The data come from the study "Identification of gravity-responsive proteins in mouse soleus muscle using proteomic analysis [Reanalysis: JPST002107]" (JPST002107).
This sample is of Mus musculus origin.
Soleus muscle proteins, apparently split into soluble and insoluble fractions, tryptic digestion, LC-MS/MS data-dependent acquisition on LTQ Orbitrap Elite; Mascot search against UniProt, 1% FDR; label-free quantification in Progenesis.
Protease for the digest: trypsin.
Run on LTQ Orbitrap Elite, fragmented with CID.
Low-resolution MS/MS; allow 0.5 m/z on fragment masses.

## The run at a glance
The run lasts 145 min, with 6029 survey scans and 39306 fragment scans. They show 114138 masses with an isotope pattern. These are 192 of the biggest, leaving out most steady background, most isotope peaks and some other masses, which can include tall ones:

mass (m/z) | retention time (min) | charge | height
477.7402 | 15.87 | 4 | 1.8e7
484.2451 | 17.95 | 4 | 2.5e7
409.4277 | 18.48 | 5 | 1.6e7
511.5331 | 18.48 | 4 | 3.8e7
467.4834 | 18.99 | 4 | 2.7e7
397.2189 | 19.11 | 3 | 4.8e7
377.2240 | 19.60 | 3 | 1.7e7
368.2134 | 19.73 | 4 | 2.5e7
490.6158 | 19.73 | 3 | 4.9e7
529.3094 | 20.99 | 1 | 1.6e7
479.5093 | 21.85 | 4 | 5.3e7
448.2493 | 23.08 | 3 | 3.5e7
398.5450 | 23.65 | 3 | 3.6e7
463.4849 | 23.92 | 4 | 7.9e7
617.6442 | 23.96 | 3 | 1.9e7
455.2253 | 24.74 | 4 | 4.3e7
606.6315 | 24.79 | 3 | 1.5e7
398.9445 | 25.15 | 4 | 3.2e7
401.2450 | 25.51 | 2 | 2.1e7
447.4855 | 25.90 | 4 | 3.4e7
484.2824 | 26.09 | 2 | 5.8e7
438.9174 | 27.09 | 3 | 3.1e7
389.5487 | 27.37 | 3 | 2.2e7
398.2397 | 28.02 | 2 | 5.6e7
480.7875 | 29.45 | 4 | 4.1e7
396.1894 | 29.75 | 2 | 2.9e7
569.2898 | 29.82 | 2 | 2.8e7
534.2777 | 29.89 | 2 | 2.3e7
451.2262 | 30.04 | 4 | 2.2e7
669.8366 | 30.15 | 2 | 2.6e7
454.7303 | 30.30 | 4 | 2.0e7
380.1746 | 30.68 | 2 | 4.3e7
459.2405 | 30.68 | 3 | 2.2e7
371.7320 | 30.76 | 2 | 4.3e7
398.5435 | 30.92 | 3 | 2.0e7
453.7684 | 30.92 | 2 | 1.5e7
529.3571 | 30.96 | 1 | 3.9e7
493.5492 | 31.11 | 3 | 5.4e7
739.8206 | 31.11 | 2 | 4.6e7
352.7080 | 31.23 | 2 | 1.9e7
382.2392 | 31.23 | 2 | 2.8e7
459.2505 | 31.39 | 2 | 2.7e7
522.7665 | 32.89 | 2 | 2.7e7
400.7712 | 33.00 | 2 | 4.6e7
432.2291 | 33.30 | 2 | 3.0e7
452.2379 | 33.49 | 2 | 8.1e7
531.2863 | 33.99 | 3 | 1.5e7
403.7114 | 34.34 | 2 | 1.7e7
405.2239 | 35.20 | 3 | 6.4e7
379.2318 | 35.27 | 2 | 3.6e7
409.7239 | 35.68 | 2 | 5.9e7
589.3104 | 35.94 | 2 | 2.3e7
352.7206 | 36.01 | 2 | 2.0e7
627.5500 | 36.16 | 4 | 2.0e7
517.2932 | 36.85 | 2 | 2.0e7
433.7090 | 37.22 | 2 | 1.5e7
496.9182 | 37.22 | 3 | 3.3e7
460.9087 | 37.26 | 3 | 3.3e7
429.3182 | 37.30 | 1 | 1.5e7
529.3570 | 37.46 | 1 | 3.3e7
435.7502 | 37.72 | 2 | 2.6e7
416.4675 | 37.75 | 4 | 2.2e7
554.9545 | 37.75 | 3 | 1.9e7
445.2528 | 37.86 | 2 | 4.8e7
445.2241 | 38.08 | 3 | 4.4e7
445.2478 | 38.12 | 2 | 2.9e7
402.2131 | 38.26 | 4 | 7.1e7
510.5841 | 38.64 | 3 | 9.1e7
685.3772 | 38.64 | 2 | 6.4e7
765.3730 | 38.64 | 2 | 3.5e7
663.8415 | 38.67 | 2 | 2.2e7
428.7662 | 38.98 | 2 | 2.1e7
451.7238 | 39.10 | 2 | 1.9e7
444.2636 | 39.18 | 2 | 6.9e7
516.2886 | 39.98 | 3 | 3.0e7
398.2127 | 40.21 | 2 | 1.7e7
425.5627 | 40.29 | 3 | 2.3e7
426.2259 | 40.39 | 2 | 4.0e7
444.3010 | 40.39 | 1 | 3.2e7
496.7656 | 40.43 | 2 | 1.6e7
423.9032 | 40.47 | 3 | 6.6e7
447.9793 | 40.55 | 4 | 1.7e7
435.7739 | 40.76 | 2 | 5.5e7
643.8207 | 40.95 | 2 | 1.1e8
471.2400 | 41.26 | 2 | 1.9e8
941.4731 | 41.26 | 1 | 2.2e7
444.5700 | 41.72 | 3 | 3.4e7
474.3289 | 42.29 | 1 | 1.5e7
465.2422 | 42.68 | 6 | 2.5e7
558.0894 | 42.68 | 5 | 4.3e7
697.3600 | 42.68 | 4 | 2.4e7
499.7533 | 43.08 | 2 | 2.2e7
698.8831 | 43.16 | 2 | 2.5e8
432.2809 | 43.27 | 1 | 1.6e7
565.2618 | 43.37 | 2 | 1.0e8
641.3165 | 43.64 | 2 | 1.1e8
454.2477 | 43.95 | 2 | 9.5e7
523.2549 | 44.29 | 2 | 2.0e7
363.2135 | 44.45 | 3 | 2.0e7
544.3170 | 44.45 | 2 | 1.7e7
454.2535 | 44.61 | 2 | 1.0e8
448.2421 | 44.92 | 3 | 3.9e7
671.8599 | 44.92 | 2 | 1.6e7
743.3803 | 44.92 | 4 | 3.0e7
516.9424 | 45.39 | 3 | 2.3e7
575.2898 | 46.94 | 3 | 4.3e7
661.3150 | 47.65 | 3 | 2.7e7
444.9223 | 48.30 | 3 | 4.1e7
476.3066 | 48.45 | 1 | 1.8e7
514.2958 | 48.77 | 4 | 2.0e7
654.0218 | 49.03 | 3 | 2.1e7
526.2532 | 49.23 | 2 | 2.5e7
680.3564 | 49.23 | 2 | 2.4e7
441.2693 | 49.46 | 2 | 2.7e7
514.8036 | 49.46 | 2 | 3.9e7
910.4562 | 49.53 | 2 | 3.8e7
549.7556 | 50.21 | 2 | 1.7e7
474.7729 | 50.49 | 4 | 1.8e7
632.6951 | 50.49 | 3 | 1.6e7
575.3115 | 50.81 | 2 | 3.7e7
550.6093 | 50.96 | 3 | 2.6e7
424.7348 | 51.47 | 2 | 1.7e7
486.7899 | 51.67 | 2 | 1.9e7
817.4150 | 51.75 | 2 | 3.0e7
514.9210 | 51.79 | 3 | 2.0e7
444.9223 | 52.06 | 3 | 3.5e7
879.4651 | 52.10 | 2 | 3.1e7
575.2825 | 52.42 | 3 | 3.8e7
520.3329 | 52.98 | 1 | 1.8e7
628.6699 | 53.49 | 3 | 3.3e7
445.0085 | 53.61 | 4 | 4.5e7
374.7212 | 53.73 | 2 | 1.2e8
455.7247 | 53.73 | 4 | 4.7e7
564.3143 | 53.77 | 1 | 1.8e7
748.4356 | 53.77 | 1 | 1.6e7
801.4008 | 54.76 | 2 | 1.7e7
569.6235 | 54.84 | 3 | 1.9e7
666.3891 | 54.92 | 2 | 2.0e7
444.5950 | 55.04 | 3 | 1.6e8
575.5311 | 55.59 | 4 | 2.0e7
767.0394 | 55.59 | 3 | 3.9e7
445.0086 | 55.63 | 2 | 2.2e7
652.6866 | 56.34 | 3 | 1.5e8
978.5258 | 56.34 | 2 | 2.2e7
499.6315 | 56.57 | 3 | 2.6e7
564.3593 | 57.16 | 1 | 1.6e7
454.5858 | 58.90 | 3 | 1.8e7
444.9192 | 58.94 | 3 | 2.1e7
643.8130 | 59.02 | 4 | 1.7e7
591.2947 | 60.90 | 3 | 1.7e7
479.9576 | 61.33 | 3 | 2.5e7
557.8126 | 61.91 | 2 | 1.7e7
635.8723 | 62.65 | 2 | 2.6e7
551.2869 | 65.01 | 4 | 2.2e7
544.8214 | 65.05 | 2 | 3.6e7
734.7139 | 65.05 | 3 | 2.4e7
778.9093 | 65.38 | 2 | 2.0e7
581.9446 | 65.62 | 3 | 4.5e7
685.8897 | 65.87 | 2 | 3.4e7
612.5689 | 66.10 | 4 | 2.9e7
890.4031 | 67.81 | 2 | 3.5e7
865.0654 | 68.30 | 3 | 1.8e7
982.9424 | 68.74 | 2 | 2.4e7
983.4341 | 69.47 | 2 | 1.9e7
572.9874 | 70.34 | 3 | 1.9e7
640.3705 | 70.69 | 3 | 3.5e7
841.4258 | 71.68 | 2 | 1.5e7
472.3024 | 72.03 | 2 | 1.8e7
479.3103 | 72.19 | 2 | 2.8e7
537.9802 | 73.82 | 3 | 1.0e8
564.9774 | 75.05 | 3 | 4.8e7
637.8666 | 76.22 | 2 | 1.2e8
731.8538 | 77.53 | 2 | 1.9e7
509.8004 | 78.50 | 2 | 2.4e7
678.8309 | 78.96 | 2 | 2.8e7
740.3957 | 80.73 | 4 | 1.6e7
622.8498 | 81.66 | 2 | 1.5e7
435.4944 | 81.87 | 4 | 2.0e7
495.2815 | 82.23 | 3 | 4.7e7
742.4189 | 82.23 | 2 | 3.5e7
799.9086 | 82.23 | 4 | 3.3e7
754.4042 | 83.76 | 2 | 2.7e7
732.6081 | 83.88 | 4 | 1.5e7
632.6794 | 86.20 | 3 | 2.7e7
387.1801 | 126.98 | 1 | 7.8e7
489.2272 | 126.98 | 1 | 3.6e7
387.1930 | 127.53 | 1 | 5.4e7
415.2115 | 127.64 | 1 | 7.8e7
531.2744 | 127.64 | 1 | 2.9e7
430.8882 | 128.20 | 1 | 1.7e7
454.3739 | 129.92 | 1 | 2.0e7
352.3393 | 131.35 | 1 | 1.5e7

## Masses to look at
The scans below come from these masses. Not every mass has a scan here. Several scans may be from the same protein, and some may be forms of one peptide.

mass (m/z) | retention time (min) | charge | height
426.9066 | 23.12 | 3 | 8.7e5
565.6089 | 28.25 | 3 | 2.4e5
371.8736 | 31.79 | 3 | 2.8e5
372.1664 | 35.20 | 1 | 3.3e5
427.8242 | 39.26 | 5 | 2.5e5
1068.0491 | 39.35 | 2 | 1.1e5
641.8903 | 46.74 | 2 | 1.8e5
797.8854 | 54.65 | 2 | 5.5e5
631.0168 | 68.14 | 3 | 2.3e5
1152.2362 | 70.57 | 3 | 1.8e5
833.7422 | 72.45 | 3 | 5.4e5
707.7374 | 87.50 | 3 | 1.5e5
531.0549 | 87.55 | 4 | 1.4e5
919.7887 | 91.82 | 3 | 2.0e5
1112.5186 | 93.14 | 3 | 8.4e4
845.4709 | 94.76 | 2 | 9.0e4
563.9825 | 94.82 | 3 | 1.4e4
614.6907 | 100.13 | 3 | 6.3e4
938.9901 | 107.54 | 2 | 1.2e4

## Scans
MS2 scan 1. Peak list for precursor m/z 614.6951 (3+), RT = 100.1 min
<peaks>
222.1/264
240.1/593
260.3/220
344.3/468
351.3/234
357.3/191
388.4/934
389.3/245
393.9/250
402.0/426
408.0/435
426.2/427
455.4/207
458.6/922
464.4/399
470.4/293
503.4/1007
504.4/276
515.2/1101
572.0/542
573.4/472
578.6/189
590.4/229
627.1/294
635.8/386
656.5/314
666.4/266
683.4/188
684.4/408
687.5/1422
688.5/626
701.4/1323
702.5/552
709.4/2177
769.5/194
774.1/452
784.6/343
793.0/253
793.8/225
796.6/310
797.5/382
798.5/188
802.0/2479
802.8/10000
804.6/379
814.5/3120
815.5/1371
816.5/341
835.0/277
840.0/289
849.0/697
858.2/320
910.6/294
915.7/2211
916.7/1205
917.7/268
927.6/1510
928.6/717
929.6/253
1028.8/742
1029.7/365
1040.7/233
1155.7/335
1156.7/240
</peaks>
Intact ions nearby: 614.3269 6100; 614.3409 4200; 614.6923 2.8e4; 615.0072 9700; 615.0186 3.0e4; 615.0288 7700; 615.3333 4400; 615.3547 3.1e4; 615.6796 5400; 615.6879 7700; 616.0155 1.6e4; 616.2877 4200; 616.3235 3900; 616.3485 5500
First choice: [Carbamidomethyl]-ISRGTIEILSDVQLIK
Assignment confidence: unlikely, 30%
Next best: something unlisted (likely, 70%)
Source protein: Large ribosomal subunit protein uL10 (Rplp0, P14869), if the peptide is right
Fragment assignments:
<peaks>
222.1/264 unassigned
240.1/593 unassigned
260.3/220 y2
344.3/468 unassigned
351.3/234 unassigned
357.3/191 unassigned
388.4/934 unassigned
389.3/245 unassigned
393.9/250 unassigned
402.0/426 unassigned
408.0/435 unassigned
426.2/427 unassigned
455.4/207 unassigned
458.6/922 y8^2
464.4/399 b8^2
470.4/293 unassigned
503.4/1007 unassigned
504.4/276 unassigned
515.2/1101 y9^2
572.0/542 unassigned
573.4/472 unassigned
578.6/189 unassigned
590.4/229 unassigned
627.1/294 unassigned
635.8/386 unassigned
656.5/314 unassigned
666.4/266 unassigned
683.4/188 unassigned
684.4/408 unassigned
687.5/1422 unassigned
688.5/626 unassigned
701.4/1323 unassigned
702.5/552 unassigned
709.4/2177 unassigned
769.5/194 unassigned
774.1/452 unassigned
784.6/343 unassigned
793.0/253 y14^2
793.8/225 unassigned
796.6/310 b7-H2O
797.5/382 b7-NH3
798.5/188 b7-NH3 13C
802.0/2479 unassigned
802.8/10000 y7
804.6/379 unassigned
814.5/3120 b7
815.5/1371 b7 13C
816.5/341 unassigned
835.0/277 unassigned
840.0/289 unassigned
849.0/697 unassigned
858.2/320 unassigned
910.6/294 b8-NH3
915.7/2211 y8
916.7/1205 y8 13C
917.7/268 unassigned
927.6/1510 b8
928.6/717 b8 13C
929.6/253 unassigned
1028.8/742 y9
1029.7/365 y9 13C
1040.7/233 b9
1155.7/335 unassigned
1156.7/240 unassigned
</peaks>

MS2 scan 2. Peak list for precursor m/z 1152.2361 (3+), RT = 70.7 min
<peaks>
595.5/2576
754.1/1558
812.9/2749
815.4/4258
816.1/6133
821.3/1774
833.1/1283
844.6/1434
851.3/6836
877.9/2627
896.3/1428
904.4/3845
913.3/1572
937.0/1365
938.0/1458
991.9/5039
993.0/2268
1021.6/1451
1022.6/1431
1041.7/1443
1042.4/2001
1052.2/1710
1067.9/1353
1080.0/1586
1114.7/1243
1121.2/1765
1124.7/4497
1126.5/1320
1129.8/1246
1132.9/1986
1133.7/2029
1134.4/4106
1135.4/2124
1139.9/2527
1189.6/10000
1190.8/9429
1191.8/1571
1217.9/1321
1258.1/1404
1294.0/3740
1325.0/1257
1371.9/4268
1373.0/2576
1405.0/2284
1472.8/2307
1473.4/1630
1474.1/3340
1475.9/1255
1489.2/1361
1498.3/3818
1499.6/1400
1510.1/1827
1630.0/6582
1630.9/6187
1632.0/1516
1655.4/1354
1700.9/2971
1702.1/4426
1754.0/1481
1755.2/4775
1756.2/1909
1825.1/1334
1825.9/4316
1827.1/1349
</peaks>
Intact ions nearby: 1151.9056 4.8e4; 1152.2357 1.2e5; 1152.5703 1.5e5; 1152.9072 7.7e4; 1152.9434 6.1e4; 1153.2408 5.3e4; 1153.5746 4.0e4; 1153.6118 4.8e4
First choice: FFNEVFRDSTQTPAIAPQSQPAATDSSVSVQK with an M+1 precursor
Assignment confidence: unlikely, 35%
Next best: FFNEVFR[Deamidated]DSTQTPAIAPQSQPAATDSSVSVQK (unlikely, 20%); FFN[Deamidated]EVFRDSTQTPAIAPQSQPAATDSSVSVQK (unlikely, 10%); FFNEVFRDSTQ[Deamidated]TPAIAPQSQPAATDSSVSVQK (unlikely, 10%); something unlisted (unlikely, 25%)
Source protein: Carnitine O-palmitoyltransferase 2, mitochondrial (Cpt2, P52825), if the peptide is right
Fragment assignments (best match):
<peaks>
595.5/2576 y12^2
754.1/1558 unassigned
812.9/2749 unassigned
815.4/4258 y16^2
816.1/6133 unassigned
821.3/1774 b14^2
833.1/1283 unassigned
844.6/1434 unassigned
851.3/6836 y17^2
877.9/2627 unassigned
896.3/1428 unassigned
904.4/3845 unassigned
913.3/1572 b16^2
937.0/1365 unassigned
938.0/1458 unassigned
991.9/5039 y20^2
993.0/2268 unassigned
1021.6/1451 y10
1022.6/1431 unassigned
1041.7/1443 unassigned
1042.4/2001 y21^2
1052.2/1710 unassigned
1067.9/1353 unassigned
1080.0/1586 unassigned
1114.7/1243 unassigned
1121.2/1765 unassigned
1124.7/4497 unassigned
1126.5/1320 unassigned
1129.8/1246 unassigned
1132.9/1986 unassigned
1133.7/2029 unassigned
1134.4/4106 unassigned
1135.4/2124 unassigned
1139.9/2527 unassigned
1189.6/10000 y12
1190.8/9429 y12 13C
1191.8/1571 unassigned
1217.9/1321 unassigned
1258.1/1404 unassigned
1294.0/3740 unassigned
1325.0/1257 unassigned
1371.9/4268 unassigned
1373.0/2576 unassigned
1405.0/2284 unassigned
1472.8/2307 b12
1473.4/1630 unassigned
1474.1/3340 unassigned
1475.9/1255 unassigned
1489.2/1361 unassigned
1498.3/3818 unassigned
1499.6/1400 unassigned
1510.1/1827 unassigned
1630.0/6582 y16
1630.9/6187 y16 13C
1632.0/1516 unassigned
1655.4/1354 unassigned
1700.9/2971 y17
1702.1/4426 unassigned
1754.0/1481 b15
1755.2/4775 unassigned
1756.2/1909 unassigned
1825.1/1334 unassigned
1825.9/4316 unassigned
1827.1/1349 unassigned
</peaks>

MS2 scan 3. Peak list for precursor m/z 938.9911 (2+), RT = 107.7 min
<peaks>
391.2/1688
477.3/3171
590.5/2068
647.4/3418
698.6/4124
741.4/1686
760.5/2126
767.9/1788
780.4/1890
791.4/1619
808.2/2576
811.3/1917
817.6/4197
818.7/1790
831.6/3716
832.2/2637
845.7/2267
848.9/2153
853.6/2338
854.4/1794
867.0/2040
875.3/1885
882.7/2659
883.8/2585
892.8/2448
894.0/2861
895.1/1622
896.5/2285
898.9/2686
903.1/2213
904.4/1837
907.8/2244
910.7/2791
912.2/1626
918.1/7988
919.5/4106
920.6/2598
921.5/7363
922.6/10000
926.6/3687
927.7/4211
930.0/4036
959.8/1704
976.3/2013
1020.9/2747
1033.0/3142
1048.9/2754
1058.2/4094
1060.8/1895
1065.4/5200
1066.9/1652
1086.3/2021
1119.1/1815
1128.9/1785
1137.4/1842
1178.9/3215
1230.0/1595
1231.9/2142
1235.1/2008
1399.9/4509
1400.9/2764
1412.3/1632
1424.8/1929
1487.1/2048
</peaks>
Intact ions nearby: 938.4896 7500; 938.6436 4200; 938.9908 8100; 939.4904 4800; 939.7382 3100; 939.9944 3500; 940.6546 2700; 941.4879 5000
First choice: [Carbamyl]-ATPDSLALFTGLGLSENK
Assignment confidence: probable, 85%
Next best: something unlisted (unlikely, 15%)
Source protein: Glutamine--tRNA ligase (Qars1, Q8BML9)
Fragment assignments:
<peaks>
391.2/1688 unassigned
477.3/3171 y4
590.5/2068 y5
647.4/3418 y6
698.6/4124 unassigned
741.4/1686 unassigned
760.5/2126 y7
767.9/1788 unassigned
780.4/1890 unassigned
791.4/1619 unassigned
808.2/2576 unassigned
811.3/1917 unassigned
817.6/4197 y8
818.7/1790 y8 13C
831.6/3716 y16^2
832.2/2637 unassigned
845.7/2267 unassigned
848.9/2153 unassigned
853.6/2338 unassigned
854.4/1794 unassigned
867.0/2040 unassigned
875.3/1885 unassigned
882.7/2659 unassigned
883.8/2585 unassigned
892.8/2448 unassigned
894.0/2861 unassigned
895.1/1622 unassigned
896.5/2285 unassigned
898.9/2686 unassigned
903.1/2213 unassigned
904.4/1837 unassigned
907.8/2244 unassigned
910.7/2791 unassigned
912.2/1626 unassigned
918.1/7988 unassigned
919.5/4106 unassigned
920.6/2598 unassigned
921.5/7363 unassigned
922.6/10000 unassigned
926.6/3687 unassigned
927.7/4211 unassigned
930.0/4036 prec-H2O^2
959.8/1704 unassigned
976.3/2013 unassigned
1020.9/2747 unassigned
1033.0/3142 unassigned
1048.9/2754 unassigned
1058.2/4094 unassigned
1060.8/1895 b10
1065.4/5200 y10
1066.9/1652 unassigned
1086.3/2021 unassigned
1119.1/1815 unassigned
1128.9/1785 unassigned
1137.4/1842 unassigned
1178.9/3215 y11
1230.0/1595 unassigned
1231.9/2142 unassigned
1235.1/2008 unassigned
1399.9/4509 unassigned
1400.9/2764 unassigned
1412.3/1632 unassigned
1424.8/1929 unassigned
1487.1/2048 unassigned
</peaks>

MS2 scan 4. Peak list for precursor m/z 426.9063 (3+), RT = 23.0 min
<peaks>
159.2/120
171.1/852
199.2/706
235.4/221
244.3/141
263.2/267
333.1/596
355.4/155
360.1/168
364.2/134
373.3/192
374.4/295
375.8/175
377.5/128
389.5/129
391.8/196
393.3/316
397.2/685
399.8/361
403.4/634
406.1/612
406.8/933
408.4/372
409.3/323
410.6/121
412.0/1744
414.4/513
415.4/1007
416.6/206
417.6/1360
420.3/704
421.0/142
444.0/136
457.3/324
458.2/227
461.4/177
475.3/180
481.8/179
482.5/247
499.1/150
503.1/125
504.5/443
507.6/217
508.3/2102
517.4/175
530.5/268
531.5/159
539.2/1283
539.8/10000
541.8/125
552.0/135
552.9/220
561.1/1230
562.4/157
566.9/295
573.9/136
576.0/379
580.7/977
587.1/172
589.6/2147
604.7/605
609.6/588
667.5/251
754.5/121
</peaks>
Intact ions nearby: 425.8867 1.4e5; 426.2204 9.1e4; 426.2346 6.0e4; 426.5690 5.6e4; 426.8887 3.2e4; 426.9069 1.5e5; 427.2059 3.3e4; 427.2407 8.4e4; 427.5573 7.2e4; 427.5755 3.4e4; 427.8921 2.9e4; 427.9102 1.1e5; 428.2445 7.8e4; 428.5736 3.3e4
First choice: ASIK[Carbamidomethyl]KGEDFVK
Assignment confidence: unlikely, 30%
Next best: ASIKK[Carbamidomethyl]GEDFVK (unlikely, 5%); something unlisted (likely, 65%)
The peaks do not settle the modification site.
Source protein: Malate dehydrogenase, mitochondrial (Mdh2, P08249), if the peptide is right
Fragment assignments (best match):
<peaks>
159.2/120 unassigned
171.1/852 unassigned
199.2/706 unassigned
235.4/221 unassigned
244.3/141 unassigned
263.2/267 unassigned
333.1/596 unassigned
355.4/155 unassigned
360.1/168 unassigned
364.2/134 unassigned
373.3/192 unassigned
374.4/295 unassigned
375.8/175 unassigned
377.5/128 unassigned
389.5/129 unassigned
391.8/196 unassigned
393.3/316 y3
397.2/685 unassigned
399.8/361 unassigned
403.4/634 unassigned
406.1/612 unassigned
406.8/933 unassigned
408.4/372 unassigned
409.3/323 unassigned
410.6/121 unassigned
412.0/1744 y7^2
414.4/513 unassigned
415.4/1007 unassigned
416.6/206 unassigned
417.6/1360 unassigned
420.3/704 unassigned
421.0/142 unassigned
444.0/136 unassigned
457.3/324 b4
458.2/227 unassigned
461.4/177 unassigned
475.3/180 unassigned
481.8/179 unassigned
482.5/247 unassigned
499.1/150 unassigned
503.1/125 unassigned
504.5/443 y8^2
507.6/217 unassigned
508.3/2102 y4
517.4/175 unassigned
530.5/268 unassigned
531.5/159 unassigned
539.2/1283 unassigned
539.8/10000 unassigned
541.8/125 unassigned
552.0/135 unassigned
552.9/220 unassigned
561.1/1230 y9^2
562.4/157 unassigned
566.9/295 b10^2
573.9/136 unassigned
576.0/379 unassigned
580.7/977 unassigned
587.1/172 unassigned
589.6/2147 unassigned
604.7/605 unassigned
609.6/588 unassigned
667.5/251 unassigned
754.5/121 unassigned
</peaks>

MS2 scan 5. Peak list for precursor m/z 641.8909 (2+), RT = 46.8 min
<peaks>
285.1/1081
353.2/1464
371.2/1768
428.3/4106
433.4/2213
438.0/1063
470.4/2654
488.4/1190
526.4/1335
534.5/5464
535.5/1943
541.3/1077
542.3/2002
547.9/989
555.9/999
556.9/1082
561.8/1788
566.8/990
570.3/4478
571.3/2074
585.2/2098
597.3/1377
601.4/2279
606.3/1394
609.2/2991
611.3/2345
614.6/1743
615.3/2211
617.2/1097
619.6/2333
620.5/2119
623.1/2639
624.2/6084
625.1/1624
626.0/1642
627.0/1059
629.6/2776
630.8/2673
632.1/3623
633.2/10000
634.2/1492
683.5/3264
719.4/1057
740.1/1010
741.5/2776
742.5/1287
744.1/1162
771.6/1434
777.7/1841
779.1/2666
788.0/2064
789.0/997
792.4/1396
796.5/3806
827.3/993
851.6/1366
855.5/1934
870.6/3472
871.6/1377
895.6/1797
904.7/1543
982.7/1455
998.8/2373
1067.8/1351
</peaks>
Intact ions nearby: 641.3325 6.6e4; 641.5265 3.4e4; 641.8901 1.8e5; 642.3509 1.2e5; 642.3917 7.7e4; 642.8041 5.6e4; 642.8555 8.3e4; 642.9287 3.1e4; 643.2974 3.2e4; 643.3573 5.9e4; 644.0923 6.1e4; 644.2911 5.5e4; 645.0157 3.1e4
First choice: [Carbamidomethyl]-INKESLLPIAK
Assignment confidence: likely, 70%
Next best: something unlisted (unlikely, 30%)
Source protein: UTP--glucose-1-phosphate uridylyltransferase (Ugp2, Q91ZJ5), if the peptide is right
Fragment assignments:
<peaks>
285.1/1081 b2
353.2/1464 unassigned
371.2/1768 unassigned
428.3/4106 y4
433.4/2213 unassigned
438.0/1063 unassigned
470.4/2654 unassigned
488.4/1190 unassigned
526.4/1335 unassigned
534.5/5464 unassigned
535.5/1943 unassigned
541.3/1077 y5
542.3/2002 b4
547.9/989 unassigned
555.9/999 unassigned
556.9/1082 y10^2
561.8/1788 unassigned
566.8/990 unassigned
570.3/4478 unassigned
571.3/2074 unassigned
585.2/2098 unassigned
597.3/1377 unassigned
601.4/2279 unassigned
606.3/1394 unassigned
609.2/2991 unassigned
611.3/2345 b5-H2O
614.6/1743 unassigned
615.3/2211 unassigned
617.2/1097 unassigned
619.6/2333 unassigned
620.5/2119 unassigned
623.1/2639 unassigned
624.2/6084 unassigned
625.1/1624 unassigned
626.0/1642 unassigned
627.0/1059 unassigned
629.6/2776 unassigned
630.8/2673 unassigned
632.1/3623 unassigned
633.2/10000 prec-H2O^2
634.2/1492 unassigned
683.5/3264 unassigned
719.4/1057 unassigned
740.1/1010 unassigned
741.5/2776 y7
742.5/1287 unassigned
744.1/1162 unassigned
771.6/1434 unassigned
777.7/1841 unassigned
779.1/2666 unassigned
788.0/2064 unassigned
789.0/997 unassigned
792.4/1396 unassigned
796.5/3806 unassigned
827.3/993 unassigned
851.6/1366 unassigned
855.5/1934 b7
870.6/3472 y8
871.6/1377 y8 13C
895.6/1797 unassigned
904.7/1543 unassigned
982.7/1455 unassigned
998.8/2373 y9
1067.8/1351 unassigned
</peaks>

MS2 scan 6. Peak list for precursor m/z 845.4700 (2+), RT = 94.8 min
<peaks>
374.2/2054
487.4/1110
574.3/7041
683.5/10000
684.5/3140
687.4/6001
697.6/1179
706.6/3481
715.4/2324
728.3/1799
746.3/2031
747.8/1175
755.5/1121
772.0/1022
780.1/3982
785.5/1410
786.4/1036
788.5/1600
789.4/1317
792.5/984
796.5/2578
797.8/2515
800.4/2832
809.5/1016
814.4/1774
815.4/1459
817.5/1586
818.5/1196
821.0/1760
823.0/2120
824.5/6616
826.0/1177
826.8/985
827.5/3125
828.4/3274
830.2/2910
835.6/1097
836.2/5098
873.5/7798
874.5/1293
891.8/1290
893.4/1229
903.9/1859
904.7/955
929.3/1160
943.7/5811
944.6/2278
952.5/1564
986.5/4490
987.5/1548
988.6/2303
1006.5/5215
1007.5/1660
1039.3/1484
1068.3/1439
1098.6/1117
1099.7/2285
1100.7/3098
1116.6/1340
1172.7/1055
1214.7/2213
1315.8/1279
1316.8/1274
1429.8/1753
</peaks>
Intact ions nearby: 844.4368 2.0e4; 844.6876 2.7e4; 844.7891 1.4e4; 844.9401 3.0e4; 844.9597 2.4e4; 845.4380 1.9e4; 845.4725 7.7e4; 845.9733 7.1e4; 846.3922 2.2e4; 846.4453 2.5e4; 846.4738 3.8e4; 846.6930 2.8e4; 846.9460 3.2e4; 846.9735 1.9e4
First choice: IFNTNNLWISLGAVK
Assignment confidence: confident, 99%
Next best: none close
Source protein: UTP--glucose-1-phosphate uridylyltransferase (Ugp2, Q91ZJ5)
Fragment assignments:
<peaks>
374.2/2054 y4
487.4/1110 y5
574.3/7041 y6
683.5/10000 unassigned
684.5/3140 unassigned
687.4/6001 y7
697.6/1179 unassigned
706.6/3481 unassigned
715.4/2324 y13^2
728.3/1799 unassigned
746.3/2031 unassigned
747.8/1175 unassigned
755.5/1121 unassigned
772.0/1022 unassigned
780.1/3982 unassigned
785.5/1410 unassigned
786.4/1036 unassigned
788.5/1600 unassigned
789.4/1317 unassigned
792.5/984 unassigned
796.5/2578 unassigned
797.8/2515 unassigned
800.4/2832 b7-NH3
809.5/1016 unassigned
814.4/1774 unassigned
815.4/1459 unassigned
817.5/1586 b7
818.5/1196 unassigned
821.0/1760 unassigned
823.0/2120 unassigned
824.5/6616 unassigned
826.0/1177 unassigned
826.8/985 unassigned
827.5/3125 unassigned
828.4/3274 unassigned
830.2/2910 unassigned
835.6/1097 unassigned
836.2/5098 prec-H2O^2
873.5/7798 y8
874.5/1293 y8 13C
891.8/1290 unassigned
893.4/1229 unassigned
903.9/1859 unassigned
904.7/955 unassigned
929.3/1160 unassigned
943.7/5811 unassigned
944.6/2278 unassigned
952.5/1564 unassigned
986.5/4490 y9
987.5/1548 y9 13C
988.6/2303 unassigned
1006.5/5215 unassigned
1007.5/1660 unassigned
1039.3/1484 unassigned
1068.3/1439 unassigned
1098.6/1117 b9-H2O
1099.7/2285 b9-NH3
1100.7/3098 y10
1116.6/1340 b9
1172.7/1055 unassigned
1214.7/2213 y11
1315.8/1279 y12
1316.8/1274 unassigned
1429.8/1753 y13
</peaks>

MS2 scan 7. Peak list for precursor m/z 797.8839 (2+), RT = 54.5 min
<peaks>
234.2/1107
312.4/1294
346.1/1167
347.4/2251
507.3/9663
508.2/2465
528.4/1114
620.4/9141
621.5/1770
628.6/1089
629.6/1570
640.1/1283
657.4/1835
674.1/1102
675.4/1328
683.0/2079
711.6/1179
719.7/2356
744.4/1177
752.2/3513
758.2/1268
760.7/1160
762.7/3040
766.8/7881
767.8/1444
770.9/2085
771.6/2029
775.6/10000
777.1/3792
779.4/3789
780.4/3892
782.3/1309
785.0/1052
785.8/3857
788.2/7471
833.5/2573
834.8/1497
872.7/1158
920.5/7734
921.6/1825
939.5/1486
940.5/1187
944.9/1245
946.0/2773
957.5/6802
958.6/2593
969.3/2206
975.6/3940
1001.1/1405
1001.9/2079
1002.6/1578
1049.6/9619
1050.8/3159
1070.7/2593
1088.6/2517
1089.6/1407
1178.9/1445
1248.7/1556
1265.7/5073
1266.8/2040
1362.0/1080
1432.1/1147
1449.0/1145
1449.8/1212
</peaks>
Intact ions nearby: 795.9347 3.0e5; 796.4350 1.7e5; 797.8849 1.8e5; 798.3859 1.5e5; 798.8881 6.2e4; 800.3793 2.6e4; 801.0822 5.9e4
First choice: ETVSEESNVLC[Carbamidomethyl]LSK
Assignment confidence: confident, 99%
Next best: none close
Source protein: Elongation factor 2 (Eef2, P58252)
Fragment assignments:
<peaks>
234.2/1107 y2
312.4/1294 unassigned
346.1/1167 unassigned
347.4/2251 y3
507.3/9663 y4
508.2/2465 y4 13C
528.4/1114 unassigned
620.4/9141 y5
621.5/1770 y5 13C
628.6/1089 unassigned
629.6/1570 unassigned
640.1/1283 unassigned
657.4/1835 b6-H2O
674.1/1102 y12-H2O^2
675.4/1328 b6
683.0/2079 y12^2
711.6/1179 unassigned
719.7/2356 unassigned
744.4/1177 b7-H2O
752.2/3513 unassigned
758.2/1268 unassigned
760.7/1160 unassigned
762.7/3040 unassigned
766.8/7881 unassigned
767.8/1444 unassigned
770.9/2085 unassigned
771.6/2029 unassigned
775.6/10000 unassigned
777.1/3792 unassigned
779.4/3789 unassigned
780.4/3892 unassigned
782.3/1309 unassigned
785.0/1052 unassigned
785.8/3857 unassigned
788.2/7471 unassigned
833.5/2573 y7
834.8/1497 unassigned
872.7/1158 unassigned
920.5/7734 y8
921.6/1825 y8 13C
939.5/1486 unassigned
940.5/1187 unassigned
944.9/1245 unassigned
946.0/2773 unassigned
957.5/6802 b9-H2O
958.6/2593 unassigned
969.3/2206 unassigned
975.6/3940 b9
1001.1/1405 unassigned
1001.9/2079 unassigned
1002.6/1578 unassigned
1049.6/9619 y9
1050.8/3159 y9 13C
1070.7/2593 unassigned
1088.6/2517 b10
1089.6/1407 b10 13C
1178.9/1445 unassigned
1248.7/1556 b11
1265.7/5073 y11
1266.8/2040 y11 13C
1362.0/1080 unassigned
1432.1/1147 unassigned
1449.0/1145 unassigned
1449.8/1212 unassigned
</peaks>

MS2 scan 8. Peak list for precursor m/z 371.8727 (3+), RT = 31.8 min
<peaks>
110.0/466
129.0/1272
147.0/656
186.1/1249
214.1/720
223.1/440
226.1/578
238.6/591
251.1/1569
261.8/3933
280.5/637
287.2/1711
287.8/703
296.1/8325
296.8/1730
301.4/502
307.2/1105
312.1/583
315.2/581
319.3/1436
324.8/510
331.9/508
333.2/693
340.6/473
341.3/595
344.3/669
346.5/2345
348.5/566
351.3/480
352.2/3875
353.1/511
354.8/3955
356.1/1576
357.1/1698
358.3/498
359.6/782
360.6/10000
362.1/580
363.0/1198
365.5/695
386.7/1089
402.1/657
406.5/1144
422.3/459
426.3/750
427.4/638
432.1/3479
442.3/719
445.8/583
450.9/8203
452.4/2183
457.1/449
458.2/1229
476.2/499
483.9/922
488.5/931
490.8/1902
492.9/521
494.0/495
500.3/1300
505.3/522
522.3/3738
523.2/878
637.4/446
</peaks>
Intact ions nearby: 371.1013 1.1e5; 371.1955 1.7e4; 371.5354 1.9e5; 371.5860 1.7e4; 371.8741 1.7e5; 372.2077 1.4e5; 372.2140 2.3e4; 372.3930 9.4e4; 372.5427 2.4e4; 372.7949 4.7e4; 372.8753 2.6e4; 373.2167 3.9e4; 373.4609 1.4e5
First choice: HLPKDPMFK with an M+1 precursor
Assignment confidence: possible, 40%
Next best: something unlisted (possible, 60%)
Source protein: Citrate synthase, mitochondrial (Cs, Q9CZU6), if the peptide is right
Fragment assignments:
<peaks>
110.0/466 unassigned
129.0/1272 unassigned
147.0/656 y1
186.1/1249 unassigned
214.1/720 unassigned
223.1/440 a2
226.1/578 unassigned
238.6/591 unassigned
251.1/1569 b2
261.8/3933 y4^2
280.5/637 unassigned
287.2/1711 b5-H2O^2
287.8/703 unassigned
296.1/8325 b5^2
296.8/1730 unassigned
301.4/502 unassigned
307.2/1105 unassigned
312.1/583 unassigned
315.2/581 unassigned
319.3/1436 y5^2
324.8/510 unassigned
331.9/508 unassigned
333.2/693 unassigned
340.6/473 unassigned
341.3/595 unassigned
344.3/669 unassigned
346.5/2345 unassigned
348.5/566 unassigned
351.3/480 unassigned
352.2/3875 unassigned
353.1/511 unassigned
354.8/3955 unassigned
356.1/1576 unassigned
357.1/1698 unassigned
358.3/498 unassigned
359.6/782 unassigned
360.6/10000 unassigned
362.1/580 unassigned
363.0/1198 unassigned
365.5/695 unassigned
386.7/1089 unassigned
402.1/657 unassigned
406.5/1144 unassigned
422.3/459 unassigned
426.3/750 unassigned
427.4/638 unassigned
432.1/3479 y7^2
442.3/719 unassigned
445.8/583 unassigned
450.9/8203 unassigned
452.4/2183 unassigned
457.1/449 unassigned
458.2/1229 unassigned
476.2/499 b4
483.9/922 b8^2
488.5/931 y8^2
490.8/1902 unassigned
492.9/521 unassigned
494.0/495 unassigned
500.3/1300 unassigned
505.3/522 unassigned
522.3/3738 y4
523.2/878 y4 13C
637.4/446 y5
</peaks>

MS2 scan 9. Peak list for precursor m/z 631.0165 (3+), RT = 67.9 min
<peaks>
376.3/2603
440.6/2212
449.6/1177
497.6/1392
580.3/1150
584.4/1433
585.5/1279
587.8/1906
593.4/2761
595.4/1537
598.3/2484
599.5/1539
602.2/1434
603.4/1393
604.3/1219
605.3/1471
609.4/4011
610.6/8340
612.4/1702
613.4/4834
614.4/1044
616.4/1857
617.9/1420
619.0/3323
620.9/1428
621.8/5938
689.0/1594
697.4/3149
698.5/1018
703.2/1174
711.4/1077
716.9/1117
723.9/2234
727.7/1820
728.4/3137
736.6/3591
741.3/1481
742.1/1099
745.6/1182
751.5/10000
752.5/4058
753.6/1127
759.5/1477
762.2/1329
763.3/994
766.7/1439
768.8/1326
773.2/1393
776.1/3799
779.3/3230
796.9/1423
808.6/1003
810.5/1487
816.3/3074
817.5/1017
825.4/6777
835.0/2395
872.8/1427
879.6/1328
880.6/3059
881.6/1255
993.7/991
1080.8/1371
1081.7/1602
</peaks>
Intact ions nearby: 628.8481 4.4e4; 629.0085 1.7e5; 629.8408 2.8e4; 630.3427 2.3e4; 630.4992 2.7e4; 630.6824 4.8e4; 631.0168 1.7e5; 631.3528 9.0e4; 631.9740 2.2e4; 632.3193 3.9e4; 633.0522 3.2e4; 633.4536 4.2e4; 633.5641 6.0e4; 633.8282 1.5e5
First choice: [Carbamyl]-AKVEQVLSLEPQHELK
Assignment confidence: likely, 65%
Next best: AK[Carbamyl]VEQVLSLEPQHELK (unlikely, 15%); something unlisted (unlikely, 20%)
The peaks do not settle the modification site.
Source protein: Vesicle-associated membrane protein-associated protein B (Vapb, Q9QY76), if the peptide is right
Fragment assignments (best match):
<peaks>
376.3/2603 y6^2
440.6/2212 unassigned
449.6/1177 unassigned
497.6/1392 y8^2 or b9-H2O^2
580.3/1150 unassigned
584.4/1433 unassigned
585.5/1279 unassigned
587.8/1906 unassigned
593.4/2761 unassigned
595.4/1537 unassigned
598.3/2484 unassigned
599.5/1539 unassigned
602.2/1434 unassigned
603.4/1393 unassigned
604.3/1219 unassigned
605.3/1471 unassigned
609.4/4011 unassigned
610.6/8340 unassigned
612.4/1702 unassigned
613.4/4834 unassigned
614.4/1044 unassigned
616.4/1857 unassigned
617.9/1420 unassigned
619.0/3323 unassigned
620.9/1428 unassigned
621.8/5938 unassigned
689.0/1594 unassigned
697.4/3149 unassigned
698.5/1018 unassigned
703.2/1174 unassigned
711.4/1077 unassigned
716.9/1117 unassigned
723.9/2234 unassigned
727.7/1820 unassigned
728.4/3137 unassigned
736.6/3591 unassigned
741.3/1481 unassigned
742.1/1099 unassigned
745.6/1182 unassigned
751.5/10000 y6
752.5/4058 y6 13C
753.6/1127 unassigned
759.5/1477 unassigned
762.2/1329 unassigned
763.3/994 unassigned
766.7/1439 unassigned
768.8/1326 unassigned
773.2/1393 unassigned
776.1/3799 unassigned
779.3/3230 unassigned
796.9/1423 unassigned
808.6/1003 unassigned
810.5/1487 unassigned
816.3/3074 b14^2
817.5/1017 unassigned
825.4/6777 y14^2
835.0/2395 unassigned
872.8/1427 unassigned
879.6/1328 unassigned
880.6/3059 y7
881.6/1255 y7 13C
993.7/991 unassigned
1080.8/1371 y9
1081.7/1602 unassigned
</peaks>

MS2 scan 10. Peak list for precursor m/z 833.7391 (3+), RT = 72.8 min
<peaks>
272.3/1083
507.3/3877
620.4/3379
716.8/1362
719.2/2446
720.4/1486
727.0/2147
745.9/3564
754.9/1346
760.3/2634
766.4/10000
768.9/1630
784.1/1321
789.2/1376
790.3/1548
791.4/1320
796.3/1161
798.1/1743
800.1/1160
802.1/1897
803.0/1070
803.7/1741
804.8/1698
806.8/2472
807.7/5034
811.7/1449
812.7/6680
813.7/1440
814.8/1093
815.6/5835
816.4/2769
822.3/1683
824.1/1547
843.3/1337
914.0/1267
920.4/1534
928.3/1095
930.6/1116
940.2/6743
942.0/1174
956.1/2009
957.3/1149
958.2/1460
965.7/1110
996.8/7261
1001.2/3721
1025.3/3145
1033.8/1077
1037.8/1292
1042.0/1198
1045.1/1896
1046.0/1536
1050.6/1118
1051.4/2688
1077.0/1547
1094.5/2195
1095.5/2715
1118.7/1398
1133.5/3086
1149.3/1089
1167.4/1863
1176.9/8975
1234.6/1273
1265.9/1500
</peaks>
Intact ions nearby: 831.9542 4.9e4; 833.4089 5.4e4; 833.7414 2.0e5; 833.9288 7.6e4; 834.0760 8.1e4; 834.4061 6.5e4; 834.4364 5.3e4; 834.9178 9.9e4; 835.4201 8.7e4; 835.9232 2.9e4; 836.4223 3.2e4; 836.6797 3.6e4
First choice: SDPVVSYR[Deamidated]ETVSEESNVLC[Carbamidomethyl]LSK
Assignment confidence: unlikely, 35%
Next best: SDPVVSYRETVSEESN[Deamidated]VLC[Carbamidomethyl]LSK (unlikely, 10%); SDPVVSYRETVSEESNVLC[Carbamidomethyl]LSK with an M+1 precursor (unlikely, 5%); something unlisted (possible, 50%)
Source protein: Elongation factor 2 (Eef2, P58252), if the peptide is right
Fragment assignments (best match):
<peaks>
272.3/1083 unassigned
507.3/3877 y4
620.4/3379 y5
716.8/1362 unassigned
719.2/2446 unassigned
720.4/1486 unassigned
727.0/2147 unassigned
745.9/3564 unassigned
754.9/1346 unassigned
760.3/2634 unassigned
766.4/10000 y20^3
768.9/1630 unassigned
784.1/1321 unassigned
789.2/1376 unassigned
790.3/1548 b14^2
791.4/1320 unassigned
796.3/1161 unassigned
798.1/1743 y14^2
800.1/1160 unassigned
802.1/1897 unassigned
803.0/1070 unassigned
803.7/1741 unassigned
804.8/1698 unassigned
806.8/2472 unassigned
807.7/5034 unassigned
811.7/1449 unassigned
812.7/6680 unassigned
813.7/1440 unassigned
814.8/1093 unassigned
815.6/5835 unassigned
816.4/2769 unassigned
822.3/1683 unassigned
824.1/1547 unassigned
843.3/1337 unassigned
914.0/1267 unassigned
920.4/1534 y8
928.3/1095 unassigned
930.6/1116 unassigned
940.2/6743 b17^2
942.0/1174 unassigned
956.1/2009 unassigned
957.3/1149 unassigned
958.2/1460 y16^2
965.7/1110 unassigned
996.8/7261 b18^2
1001.2/3721 y17^2
1025.3/3145 unassigned
1033.8/1077 unassigned
1037.8/1292 unassigned
1042.0/1198 unassigned
1045.1/1896 unassigned
1046.0/1536 unassigned
1050.6/1118 unassigned
1051.4/2688 y18^2
1077.0/1547 b19^2
1094.5/2195 unassigned
1095.5/2715 unassigned
1118.7/1398 unassigned
1133.5/3086 b20^2
1149.3/1089 y20^2
1167.4/1863 unassigned
1176.9/8975 b21^2
1234.6/1273 b11
1265.9/1500 unassigned
</peaks>

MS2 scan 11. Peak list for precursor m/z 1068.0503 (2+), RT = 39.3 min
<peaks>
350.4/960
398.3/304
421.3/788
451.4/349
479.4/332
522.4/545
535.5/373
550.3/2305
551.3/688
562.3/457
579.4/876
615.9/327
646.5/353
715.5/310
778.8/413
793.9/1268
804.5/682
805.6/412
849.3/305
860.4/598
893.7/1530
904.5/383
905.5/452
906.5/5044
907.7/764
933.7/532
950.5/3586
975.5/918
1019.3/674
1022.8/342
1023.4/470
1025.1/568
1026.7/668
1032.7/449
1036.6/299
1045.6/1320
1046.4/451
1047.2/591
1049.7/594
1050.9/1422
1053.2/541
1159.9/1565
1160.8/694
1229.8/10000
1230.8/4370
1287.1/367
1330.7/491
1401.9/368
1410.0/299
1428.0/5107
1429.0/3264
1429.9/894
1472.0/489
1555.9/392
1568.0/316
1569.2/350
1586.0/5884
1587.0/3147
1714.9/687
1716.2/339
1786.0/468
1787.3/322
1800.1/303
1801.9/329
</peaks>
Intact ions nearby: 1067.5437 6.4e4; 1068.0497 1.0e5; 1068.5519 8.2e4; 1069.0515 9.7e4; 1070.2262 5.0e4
First choice: VHLAEPSGDPAKEC[Carbamidomethyl]KEIVR
Assignment confidence: probable, 90%
Next best: none close
Source protein: 14 kDa phosphohistidine phosphatase (Phpt1, Q9DAK9)
Fragment assignments:
<peaks>
350.4/960 b3
398.3/304 unassigned
421.3/788 b4
451.4/349 unassigned
479.4/332 unassigned
522.4/545 a5
535.5/373 unassigned
550.3/2305 b5
551.3/688 b5 13C
562.3/457 unassigned
579.4/876 unassigned
615.9/327 unassigned
646.5/353 unassigned
715.5/310 unassigned
778.8/413 unassigned
793.9/1268 y14^2
804.5/682 y6
805.6/412 y6 13C
849.3/305 unassigned
860.4/598 unassigned
893.7/1530 y16^2
904.5/383 unassigned
905.5/452 unassigned
906.5/5044 b9
907.7/764 unassigned
933.7/532 y7
950.5/3586 y17^2
975.5/918 a10
1019.3/674 unassigned
1022.8/342 unassigned
1023.4/470 unassigned
1025.1/568 unassigned
1026.7/668 unassigned
1032.7/449 unassigned
1036.6/299 unassigned
1045.6/1320 unassigned
1046.4/451 unassigned
1047.2/591 unassigned
1049.7/594 unassigned
1050.9/1422 unassigned
1053.2/541 unassigned
1159.9/1565 unassigned
1160.8/694 unassigned
1229.8/10000 y10
1230.8/4370 y10 13C
1287.1/367 unassigned
1330.7/491 unassigned
1401.9/368 y12
1410.0/299 unassigned
1428.0/5107 unassigned
1429.0/3264 unassigned
1429.9/894 unassigned
1472.0/489 unassigned
1555.9/392 unassigned
1568.0/316 y14-H2O
1569.2/350 y14-H2O 13C
1586.0/5884 y14
1587.0/3147 y14 13C
1714.9/687 y15
1716.2/339 unassigned
1786.0/468 y16
1787.3/322 unassigned
1800.1/303 unassigned
1801.9/329 unassigned
</peaks>

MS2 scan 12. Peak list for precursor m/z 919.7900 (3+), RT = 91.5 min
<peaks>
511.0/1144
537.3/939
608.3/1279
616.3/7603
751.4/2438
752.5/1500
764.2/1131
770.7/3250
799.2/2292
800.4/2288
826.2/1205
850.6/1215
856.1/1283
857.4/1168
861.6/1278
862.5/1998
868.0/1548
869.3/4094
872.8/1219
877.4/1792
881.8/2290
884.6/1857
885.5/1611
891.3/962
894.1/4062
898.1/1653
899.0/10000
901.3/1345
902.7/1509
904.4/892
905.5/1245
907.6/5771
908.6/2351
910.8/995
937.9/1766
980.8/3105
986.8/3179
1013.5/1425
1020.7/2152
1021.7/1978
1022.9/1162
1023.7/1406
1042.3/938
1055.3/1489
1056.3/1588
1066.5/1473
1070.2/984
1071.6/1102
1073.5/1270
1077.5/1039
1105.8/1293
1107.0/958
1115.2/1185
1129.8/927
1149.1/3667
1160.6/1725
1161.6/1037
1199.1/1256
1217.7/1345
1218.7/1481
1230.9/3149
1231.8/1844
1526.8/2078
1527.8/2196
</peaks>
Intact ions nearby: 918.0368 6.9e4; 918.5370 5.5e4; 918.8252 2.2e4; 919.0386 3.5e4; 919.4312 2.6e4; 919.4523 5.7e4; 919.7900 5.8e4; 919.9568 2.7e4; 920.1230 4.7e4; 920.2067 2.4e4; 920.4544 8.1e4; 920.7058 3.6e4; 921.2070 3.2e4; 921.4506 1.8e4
First choice: no confident match

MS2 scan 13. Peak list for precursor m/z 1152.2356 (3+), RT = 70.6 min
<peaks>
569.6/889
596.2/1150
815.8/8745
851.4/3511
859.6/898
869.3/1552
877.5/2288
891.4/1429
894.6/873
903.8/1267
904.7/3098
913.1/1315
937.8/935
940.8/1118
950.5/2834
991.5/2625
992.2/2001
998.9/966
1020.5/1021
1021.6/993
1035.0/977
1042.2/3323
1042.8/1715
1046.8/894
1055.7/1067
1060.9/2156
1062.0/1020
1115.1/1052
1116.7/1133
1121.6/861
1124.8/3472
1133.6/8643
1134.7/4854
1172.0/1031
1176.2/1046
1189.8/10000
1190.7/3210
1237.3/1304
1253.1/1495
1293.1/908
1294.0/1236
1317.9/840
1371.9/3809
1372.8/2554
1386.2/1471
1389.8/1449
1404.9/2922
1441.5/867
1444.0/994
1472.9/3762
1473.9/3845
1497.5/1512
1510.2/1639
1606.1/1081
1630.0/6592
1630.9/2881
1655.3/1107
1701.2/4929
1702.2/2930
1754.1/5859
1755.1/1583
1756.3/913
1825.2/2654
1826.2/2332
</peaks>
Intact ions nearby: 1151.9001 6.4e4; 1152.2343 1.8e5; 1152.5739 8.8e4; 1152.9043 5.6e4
First choice: FFNEVFRDSTQTPAIAPQ[Deamidated]SQPAATDSSVSVQK
Assignment confidence: unlikely, 30%
Next best: FFNEVFRDSTQTPAIAPQSQPAATDSSVSVQK with an M+1 precursor (unlikely, 25%); FFNEVFR[Deamidated]DSTQTPAIAPQSQPAATDSSVSVQK (unlikely, 10%); FFN[Deamidated]EVFRDSTQTPAIAPQSQPAATDSSVSVQK (unlikely, 10%); something unlisted (unlikely, 25%)
Source protein: Carnitine O-palmitoyltransferase 2, mitochondrial (Cpt2, P52825), if the peptide is right
Fragment assignments (best match):
<peaks>
569.6/889 unassigned
596.2/1150 unassigned
815.8/8745 y16^2
851.4/3511 y17^2
859.6/898 unassigned
869.3/1552 unassigned
877.5/2288 unassigned
891.4/1429 y26^3
894.6/873 unassigned
903.8/1267 unassigned
904.7/3098 unassigned
913.1/1315 b16^2
937.8/935 unassigned
940.8/1118 unassigned
950.5/2834 y9
991.5/2625 unassigned
992.2/2001 y20^2
998.9/966 unassigned
1020.5/1021 unassigned
1021.6/993 unassigned
1035.0/977 unassigned
1042.2/3323 unassigned
1042.8/1715 y21^2
1046.8/894 unassigned
1055.7/1067 b8
1060.9/2156 b19-H2O^2
1062.0/1020 unassigned
1115.1/1052 unassigned
1116.7/1133 unassigned
1121.6/861 unassigned
1124.8/3472 b9-H2O or b20-H2O^2
1133.6/8643 b20^2
1134.7/4854 unassigned
1172.0/1031 unassigned
1176.2/1046 unassigned
1189.8/10000 y12
1190.7/3210 y12 13C
1237.3/1304 unassigned
1253.1/1495 unassigned
1293.1/908 unassigned
1294.0/1236 unassigned
1317.9/840 y13
1371.9/3809 b11
1372.8/2554 b11 13C
1386.2/1471 unassigned
1389.8/1449 unassigned
1404.9/2922 y14
1441.5/867 unassigned
1444.0/994 unassigned
1472.9/3762 b12
1473.9/3845 b12 13C
1497.5/1512 unassigned
1510.2/1639 unassigned
1606.1/1081 unassigned
1630.0/6592 unassigned
1630.9/2881 unassigned
1655.3/1107 b31^2
1701.2/4929 unassigned
1702.2/2930 unassigned
1754.1/5859 b15
1755.1/1583 b15 13C
1756.3/913 unassigned
1825.2/2654 b16
1826.2/2332 b16 13C
</peaks>

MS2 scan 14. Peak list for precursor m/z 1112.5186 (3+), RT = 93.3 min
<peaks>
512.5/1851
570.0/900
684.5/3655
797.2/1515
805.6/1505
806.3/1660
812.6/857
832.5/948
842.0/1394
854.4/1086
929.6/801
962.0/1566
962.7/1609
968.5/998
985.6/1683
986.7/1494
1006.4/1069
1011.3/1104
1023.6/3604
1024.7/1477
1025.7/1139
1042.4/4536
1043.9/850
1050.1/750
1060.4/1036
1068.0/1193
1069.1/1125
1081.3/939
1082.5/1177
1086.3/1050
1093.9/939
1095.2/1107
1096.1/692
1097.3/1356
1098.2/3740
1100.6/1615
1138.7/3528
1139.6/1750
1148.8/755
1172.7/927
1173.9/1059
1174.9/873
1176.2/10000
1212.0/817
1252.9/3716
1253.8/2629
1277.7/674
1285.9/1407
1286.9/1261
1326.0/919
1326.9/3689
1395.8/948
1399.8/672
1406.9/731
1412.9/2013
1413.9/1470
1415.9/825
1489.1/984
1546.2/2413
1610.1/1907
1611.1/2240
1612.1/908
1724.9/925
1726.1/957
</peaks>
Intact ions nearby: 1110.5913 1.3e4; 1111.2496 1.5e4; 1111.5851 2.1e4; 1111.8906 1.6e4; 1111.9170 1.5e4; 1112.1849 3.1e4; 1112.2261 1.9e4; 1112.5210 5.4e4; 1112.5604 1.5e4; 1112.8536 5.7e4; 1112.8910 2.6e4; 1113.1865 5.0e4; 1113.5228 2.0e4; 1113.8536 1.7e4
First choice: ALGALVDNC[Carbamidomethyl]APGLC[Carbamidomethyl]PDWEAWDPNQPVQNAR with an M+1 precursor
Assignment confidence: likely, 65%
Next best: something unlisted (unlikely, 35%)
Source protein: Filamin-C (Flnc, Q8VHX6), if the peptide is right
Fragment assignments:
<peaks>
512.5/1851 y9^2
570.0/900 y10^2
684.5/3655 y6
797.2/1515 unassigned
805.6/1505 unassigned
806.3/1660 unassigned
812.6/857 y7
832.5/948 unassigned
842.0/1394 unassigned
854.4/1086 unassigned
929.6/801 unassigned
962.0/1566 unassigned
962.7/1609 unassigned
968.5/998 unassigned
985.6/1683 b10
986.7/1494 unassigned
1006.4/1069 b19^2
1011.3/1104 unassigned
1023.6/3604 y9
1024.7/1477 y9 13C
1025.7/1139 unassigned
1042.4/4536 y17^2
1043.9/850 unassigned
1050.1/750 unassigned
1060.4/1036 unassigned
1068.0/1193 unassigned
1069.1/1125 unassigned
1081.3/939 unassigned
1082.5/1177 b11
1086.3/1050 unassigned
1093.9/939 unassigned
1095.2/1107 unassigned
1096.1/692 unassigned
1097.3/1356 unassigned
1098.2/3740 unassigned
1100.6/1615 unassigned
1138.7/3528 y10
1139.6/1750 unassigned
1148.8/755 unassigned
1172.7/927 unassigned
1173.9/1059 unassigned
1174.9/873 unassigned
1176.2/10000 unassigned
1212.0/817 unassigned
1252.9/3716 b13
1253.8/2629 b13 13C
1277.7/674 unassigned
1285.9/1407 unassigned
1286.9/1261 unassigned
1326.0/919 unassigned
1326.9/3689 unassigned
1395.8/948 y12
1399.8/672 unassigned
1406.9/731 unassigned
1412.9/2013 b14
1413.9/1470 b14 13C
1415.9/825 unassigned
1489.1/984 unassigned
1546.2/2413 unassigned
1610.1/1907 unassigned
1611.1/2240 unassigned
1612.1/908 unassigned
1724.9/925 unassigned
1726.1/957 unassigned
</peaks>

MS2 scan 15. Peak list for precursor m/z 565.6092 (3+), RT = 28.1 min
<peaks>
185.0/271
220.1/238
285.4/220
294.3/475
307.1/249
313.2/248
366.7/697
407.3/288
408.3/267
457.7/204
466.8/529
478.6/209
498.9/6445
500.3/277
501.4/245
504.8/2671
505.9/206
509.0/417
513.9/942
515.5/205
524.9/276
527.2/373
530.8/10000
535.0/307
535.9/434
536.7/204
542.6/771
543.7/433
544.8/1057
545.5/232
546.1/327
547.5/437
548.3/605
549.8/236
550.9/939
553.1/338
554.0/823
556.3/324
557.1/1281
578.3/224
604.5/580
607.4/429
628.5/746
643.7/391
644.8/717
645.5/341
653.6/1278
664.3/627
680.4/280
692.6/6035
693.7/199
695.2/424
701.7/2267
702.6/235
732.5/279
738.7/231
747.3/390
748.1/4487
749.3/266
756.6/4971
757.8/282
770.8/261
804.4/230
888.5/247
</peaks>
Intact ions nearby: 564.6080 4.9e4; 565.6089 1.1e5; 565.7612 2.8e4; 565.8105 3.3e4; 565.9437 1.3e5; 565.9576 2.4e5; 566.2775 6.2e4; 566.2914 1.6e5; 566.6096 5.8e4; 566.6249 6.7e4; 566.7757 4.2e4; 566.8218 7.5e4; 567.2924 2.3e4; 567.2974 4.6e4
First choice: no confident match

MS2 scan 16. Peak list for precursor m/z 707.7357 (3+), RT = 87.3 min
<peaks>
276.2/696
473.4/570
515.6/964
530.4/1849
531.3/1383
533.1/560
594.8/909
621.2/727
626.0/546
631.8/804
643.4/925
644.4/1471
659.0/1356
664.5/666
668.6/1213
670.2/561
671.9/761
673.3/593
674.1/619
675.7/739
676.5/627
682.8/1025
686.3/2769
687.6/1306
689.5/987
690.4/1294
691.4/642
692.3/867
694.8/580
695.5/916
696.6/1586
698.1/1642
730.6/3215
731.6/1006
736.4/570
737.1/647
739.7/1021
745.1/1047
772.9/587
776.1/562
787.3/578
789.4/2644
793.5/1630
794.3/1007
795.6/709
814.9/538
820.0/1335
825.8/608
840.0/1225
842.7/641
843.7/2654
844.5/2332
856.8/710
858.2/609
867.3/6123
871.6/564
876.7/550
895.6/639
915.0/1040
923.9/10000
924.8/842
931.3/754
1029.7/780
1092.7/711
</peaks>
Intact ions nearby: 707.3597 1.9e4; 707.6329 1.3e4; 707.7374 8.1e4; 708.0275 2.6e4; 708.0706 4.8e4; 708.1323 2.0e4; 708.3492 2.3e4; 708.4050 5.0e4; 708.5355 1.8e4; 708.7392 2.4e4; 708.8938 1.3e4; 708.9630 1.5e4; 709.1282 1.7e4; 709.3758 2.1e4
First choice: FKIFNTNNLWISLGAVKR
Assignment confidence: confident, 99%
Next best: none close
Source protein: UTP--glucose-1-phosphate uridylyltransferase (Ugp2, Q91ZJ5)
Fragment assignments:
<peaks>
276.2/696 b2
473.4/570 y4
515.6/964 y9^2
530.4/1849 y5
531.3/1383 unassigned
533.1/560 unassigned
594.8/909 unassigned
621.2/727 unassigned
626.0/546 unassigned
631.8/804 unassigned
643.4/925 y6
644.4/1471 unassigned
659.0/1356 y17^3
664.5/666 unassigned
668.6/1213 unassigned
670.2/561 unassigned
671.9/761 unassigned
673.3/593 unassigned
674.1/619 unassigned
675.7/739 unassigned
676.5/627 unassigned
682.8/1025 unassigned
686.3/2769 y12^2
687.6/1306 b11-H2O^2
689.5/987 unassigned
690.4/1294 unassigned
691.4/642 unassigned
692.3/867 unassigned
694.8/580 unassigned
695.5/916 unassigned
696.6/1586 b11^2
698.1/1642 unassigned
730.6/3215 y7
731.6/1006 y7 13C
736.4/570 y13^2
737.1/647 unassigned
739.7/1021 unassigned
745.1/1047 unassigned
772.9/587 unassigned
776.1/562 unassigned
787.3/578 unassigned
789.4/2644 unassigned
793.5/1630 y14^2
794.3/1007 unassigned
795.6/709 unassigned
814.9/538 unassigned
820.0/1335 unassigned
825.8/608 unassigned
840.0/1225 unassigned
842.7/641 unassigned
843.7/2654 y8
844.5/2332 unassigned
856.8/710 unassigned
858.2/609 unassigned
867.3/6123 y15^2
871.6/564 unassigned
876.7/550 unassigned
895.6/639 unassigned
915.0/1040 unassigned
923.9/10000 y16^2
924.8/842 unassigned
931.3/754 unassigned
1029.7/780 y9
1092.7/711 b9
</peaks>

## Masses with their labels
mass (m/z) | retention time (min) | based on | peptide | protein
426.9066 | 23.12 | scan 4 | ASIK[Carbamidomethyl]KGEDFVK (only a guess) | Mdh2, if the peptide is right
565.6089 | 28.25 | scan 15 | unassigned | -
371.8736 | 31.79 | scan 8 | HLPKDPMFK with an M+1 precursor (only a guess) | Cs, if the peptide is right
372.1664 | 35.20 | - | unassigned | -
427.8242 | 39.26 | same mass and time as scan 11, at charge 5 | VHLAEPSGDPAKEC[Carbamidomethyl]KEIVR | Phpt1
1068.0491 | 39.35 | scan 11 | VHLAEPSGDPAKEC[Carbamidomethyl]KEIVR | Phpt1
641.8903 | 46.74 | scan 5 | [Carbamidomethyl]-INKESLLPIAK (uncertain) | Ugp2, if the peptide is right
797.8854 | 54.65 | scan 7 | ETVSEESNVLC[Carbamidomethyl]LSK | Eef2
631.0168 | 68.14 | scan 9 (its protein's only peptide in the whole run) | [Carbamyl]-AKVEQVLSLEPQHELK (uncertain) | Vapb, if the peptide is right (rests on one peptide)
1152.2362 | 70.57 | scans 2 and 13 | FFNEVFRDSTQTPAIAPQSQPAATDSSVSVQK with an M+1 precursor (only a guess) | Cpt2, if the peptide is right
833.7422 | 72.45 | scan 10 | SDPVVSYR[Deamidated]ETVSEESNVLC[Carbamidomethyl]LSK (only a guess) | Eef2, if the peptide is right
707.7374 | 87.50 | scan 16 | FKIFNTNNLWISLGAVKR | Ugp2
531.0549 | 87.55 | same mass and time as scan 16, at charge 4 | FKIFNTNNLWISLGAVKR | Ugp2
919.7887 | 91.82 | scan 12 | unassigned | -
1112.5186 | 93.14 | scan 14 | ALGALVDNC[Carbamidomethyl]APGLC[Carbamidomethyl]PDWEAWDPNQPVQNAR with an M+1 precursor (uncertain) | Flnc, if the peptide is right
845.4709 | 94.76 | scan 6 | IFNTNNLWISLGAVK | Ugp2
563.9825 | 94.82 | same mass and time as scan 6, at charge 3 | IFNTNNLWISLGAVK | Ugp2
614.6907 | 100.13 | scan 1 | [Carbamidomethyl]-ISRGTIEILSDVQLIK (only a guess) | Rplp0, if the peptide is right
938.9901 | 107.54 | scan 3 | [Carbamyl]-ATPDSLALFTGLGLSENK | Qars1

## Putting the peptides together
- Scans 6 and 16: 2 peptides of UTP--glucose-1-phosphate uridylyltransferase (Ugp2, Q91ZJ5). These scans cover residues 324-341 of its 508 residues. Scan 5 may belong here too.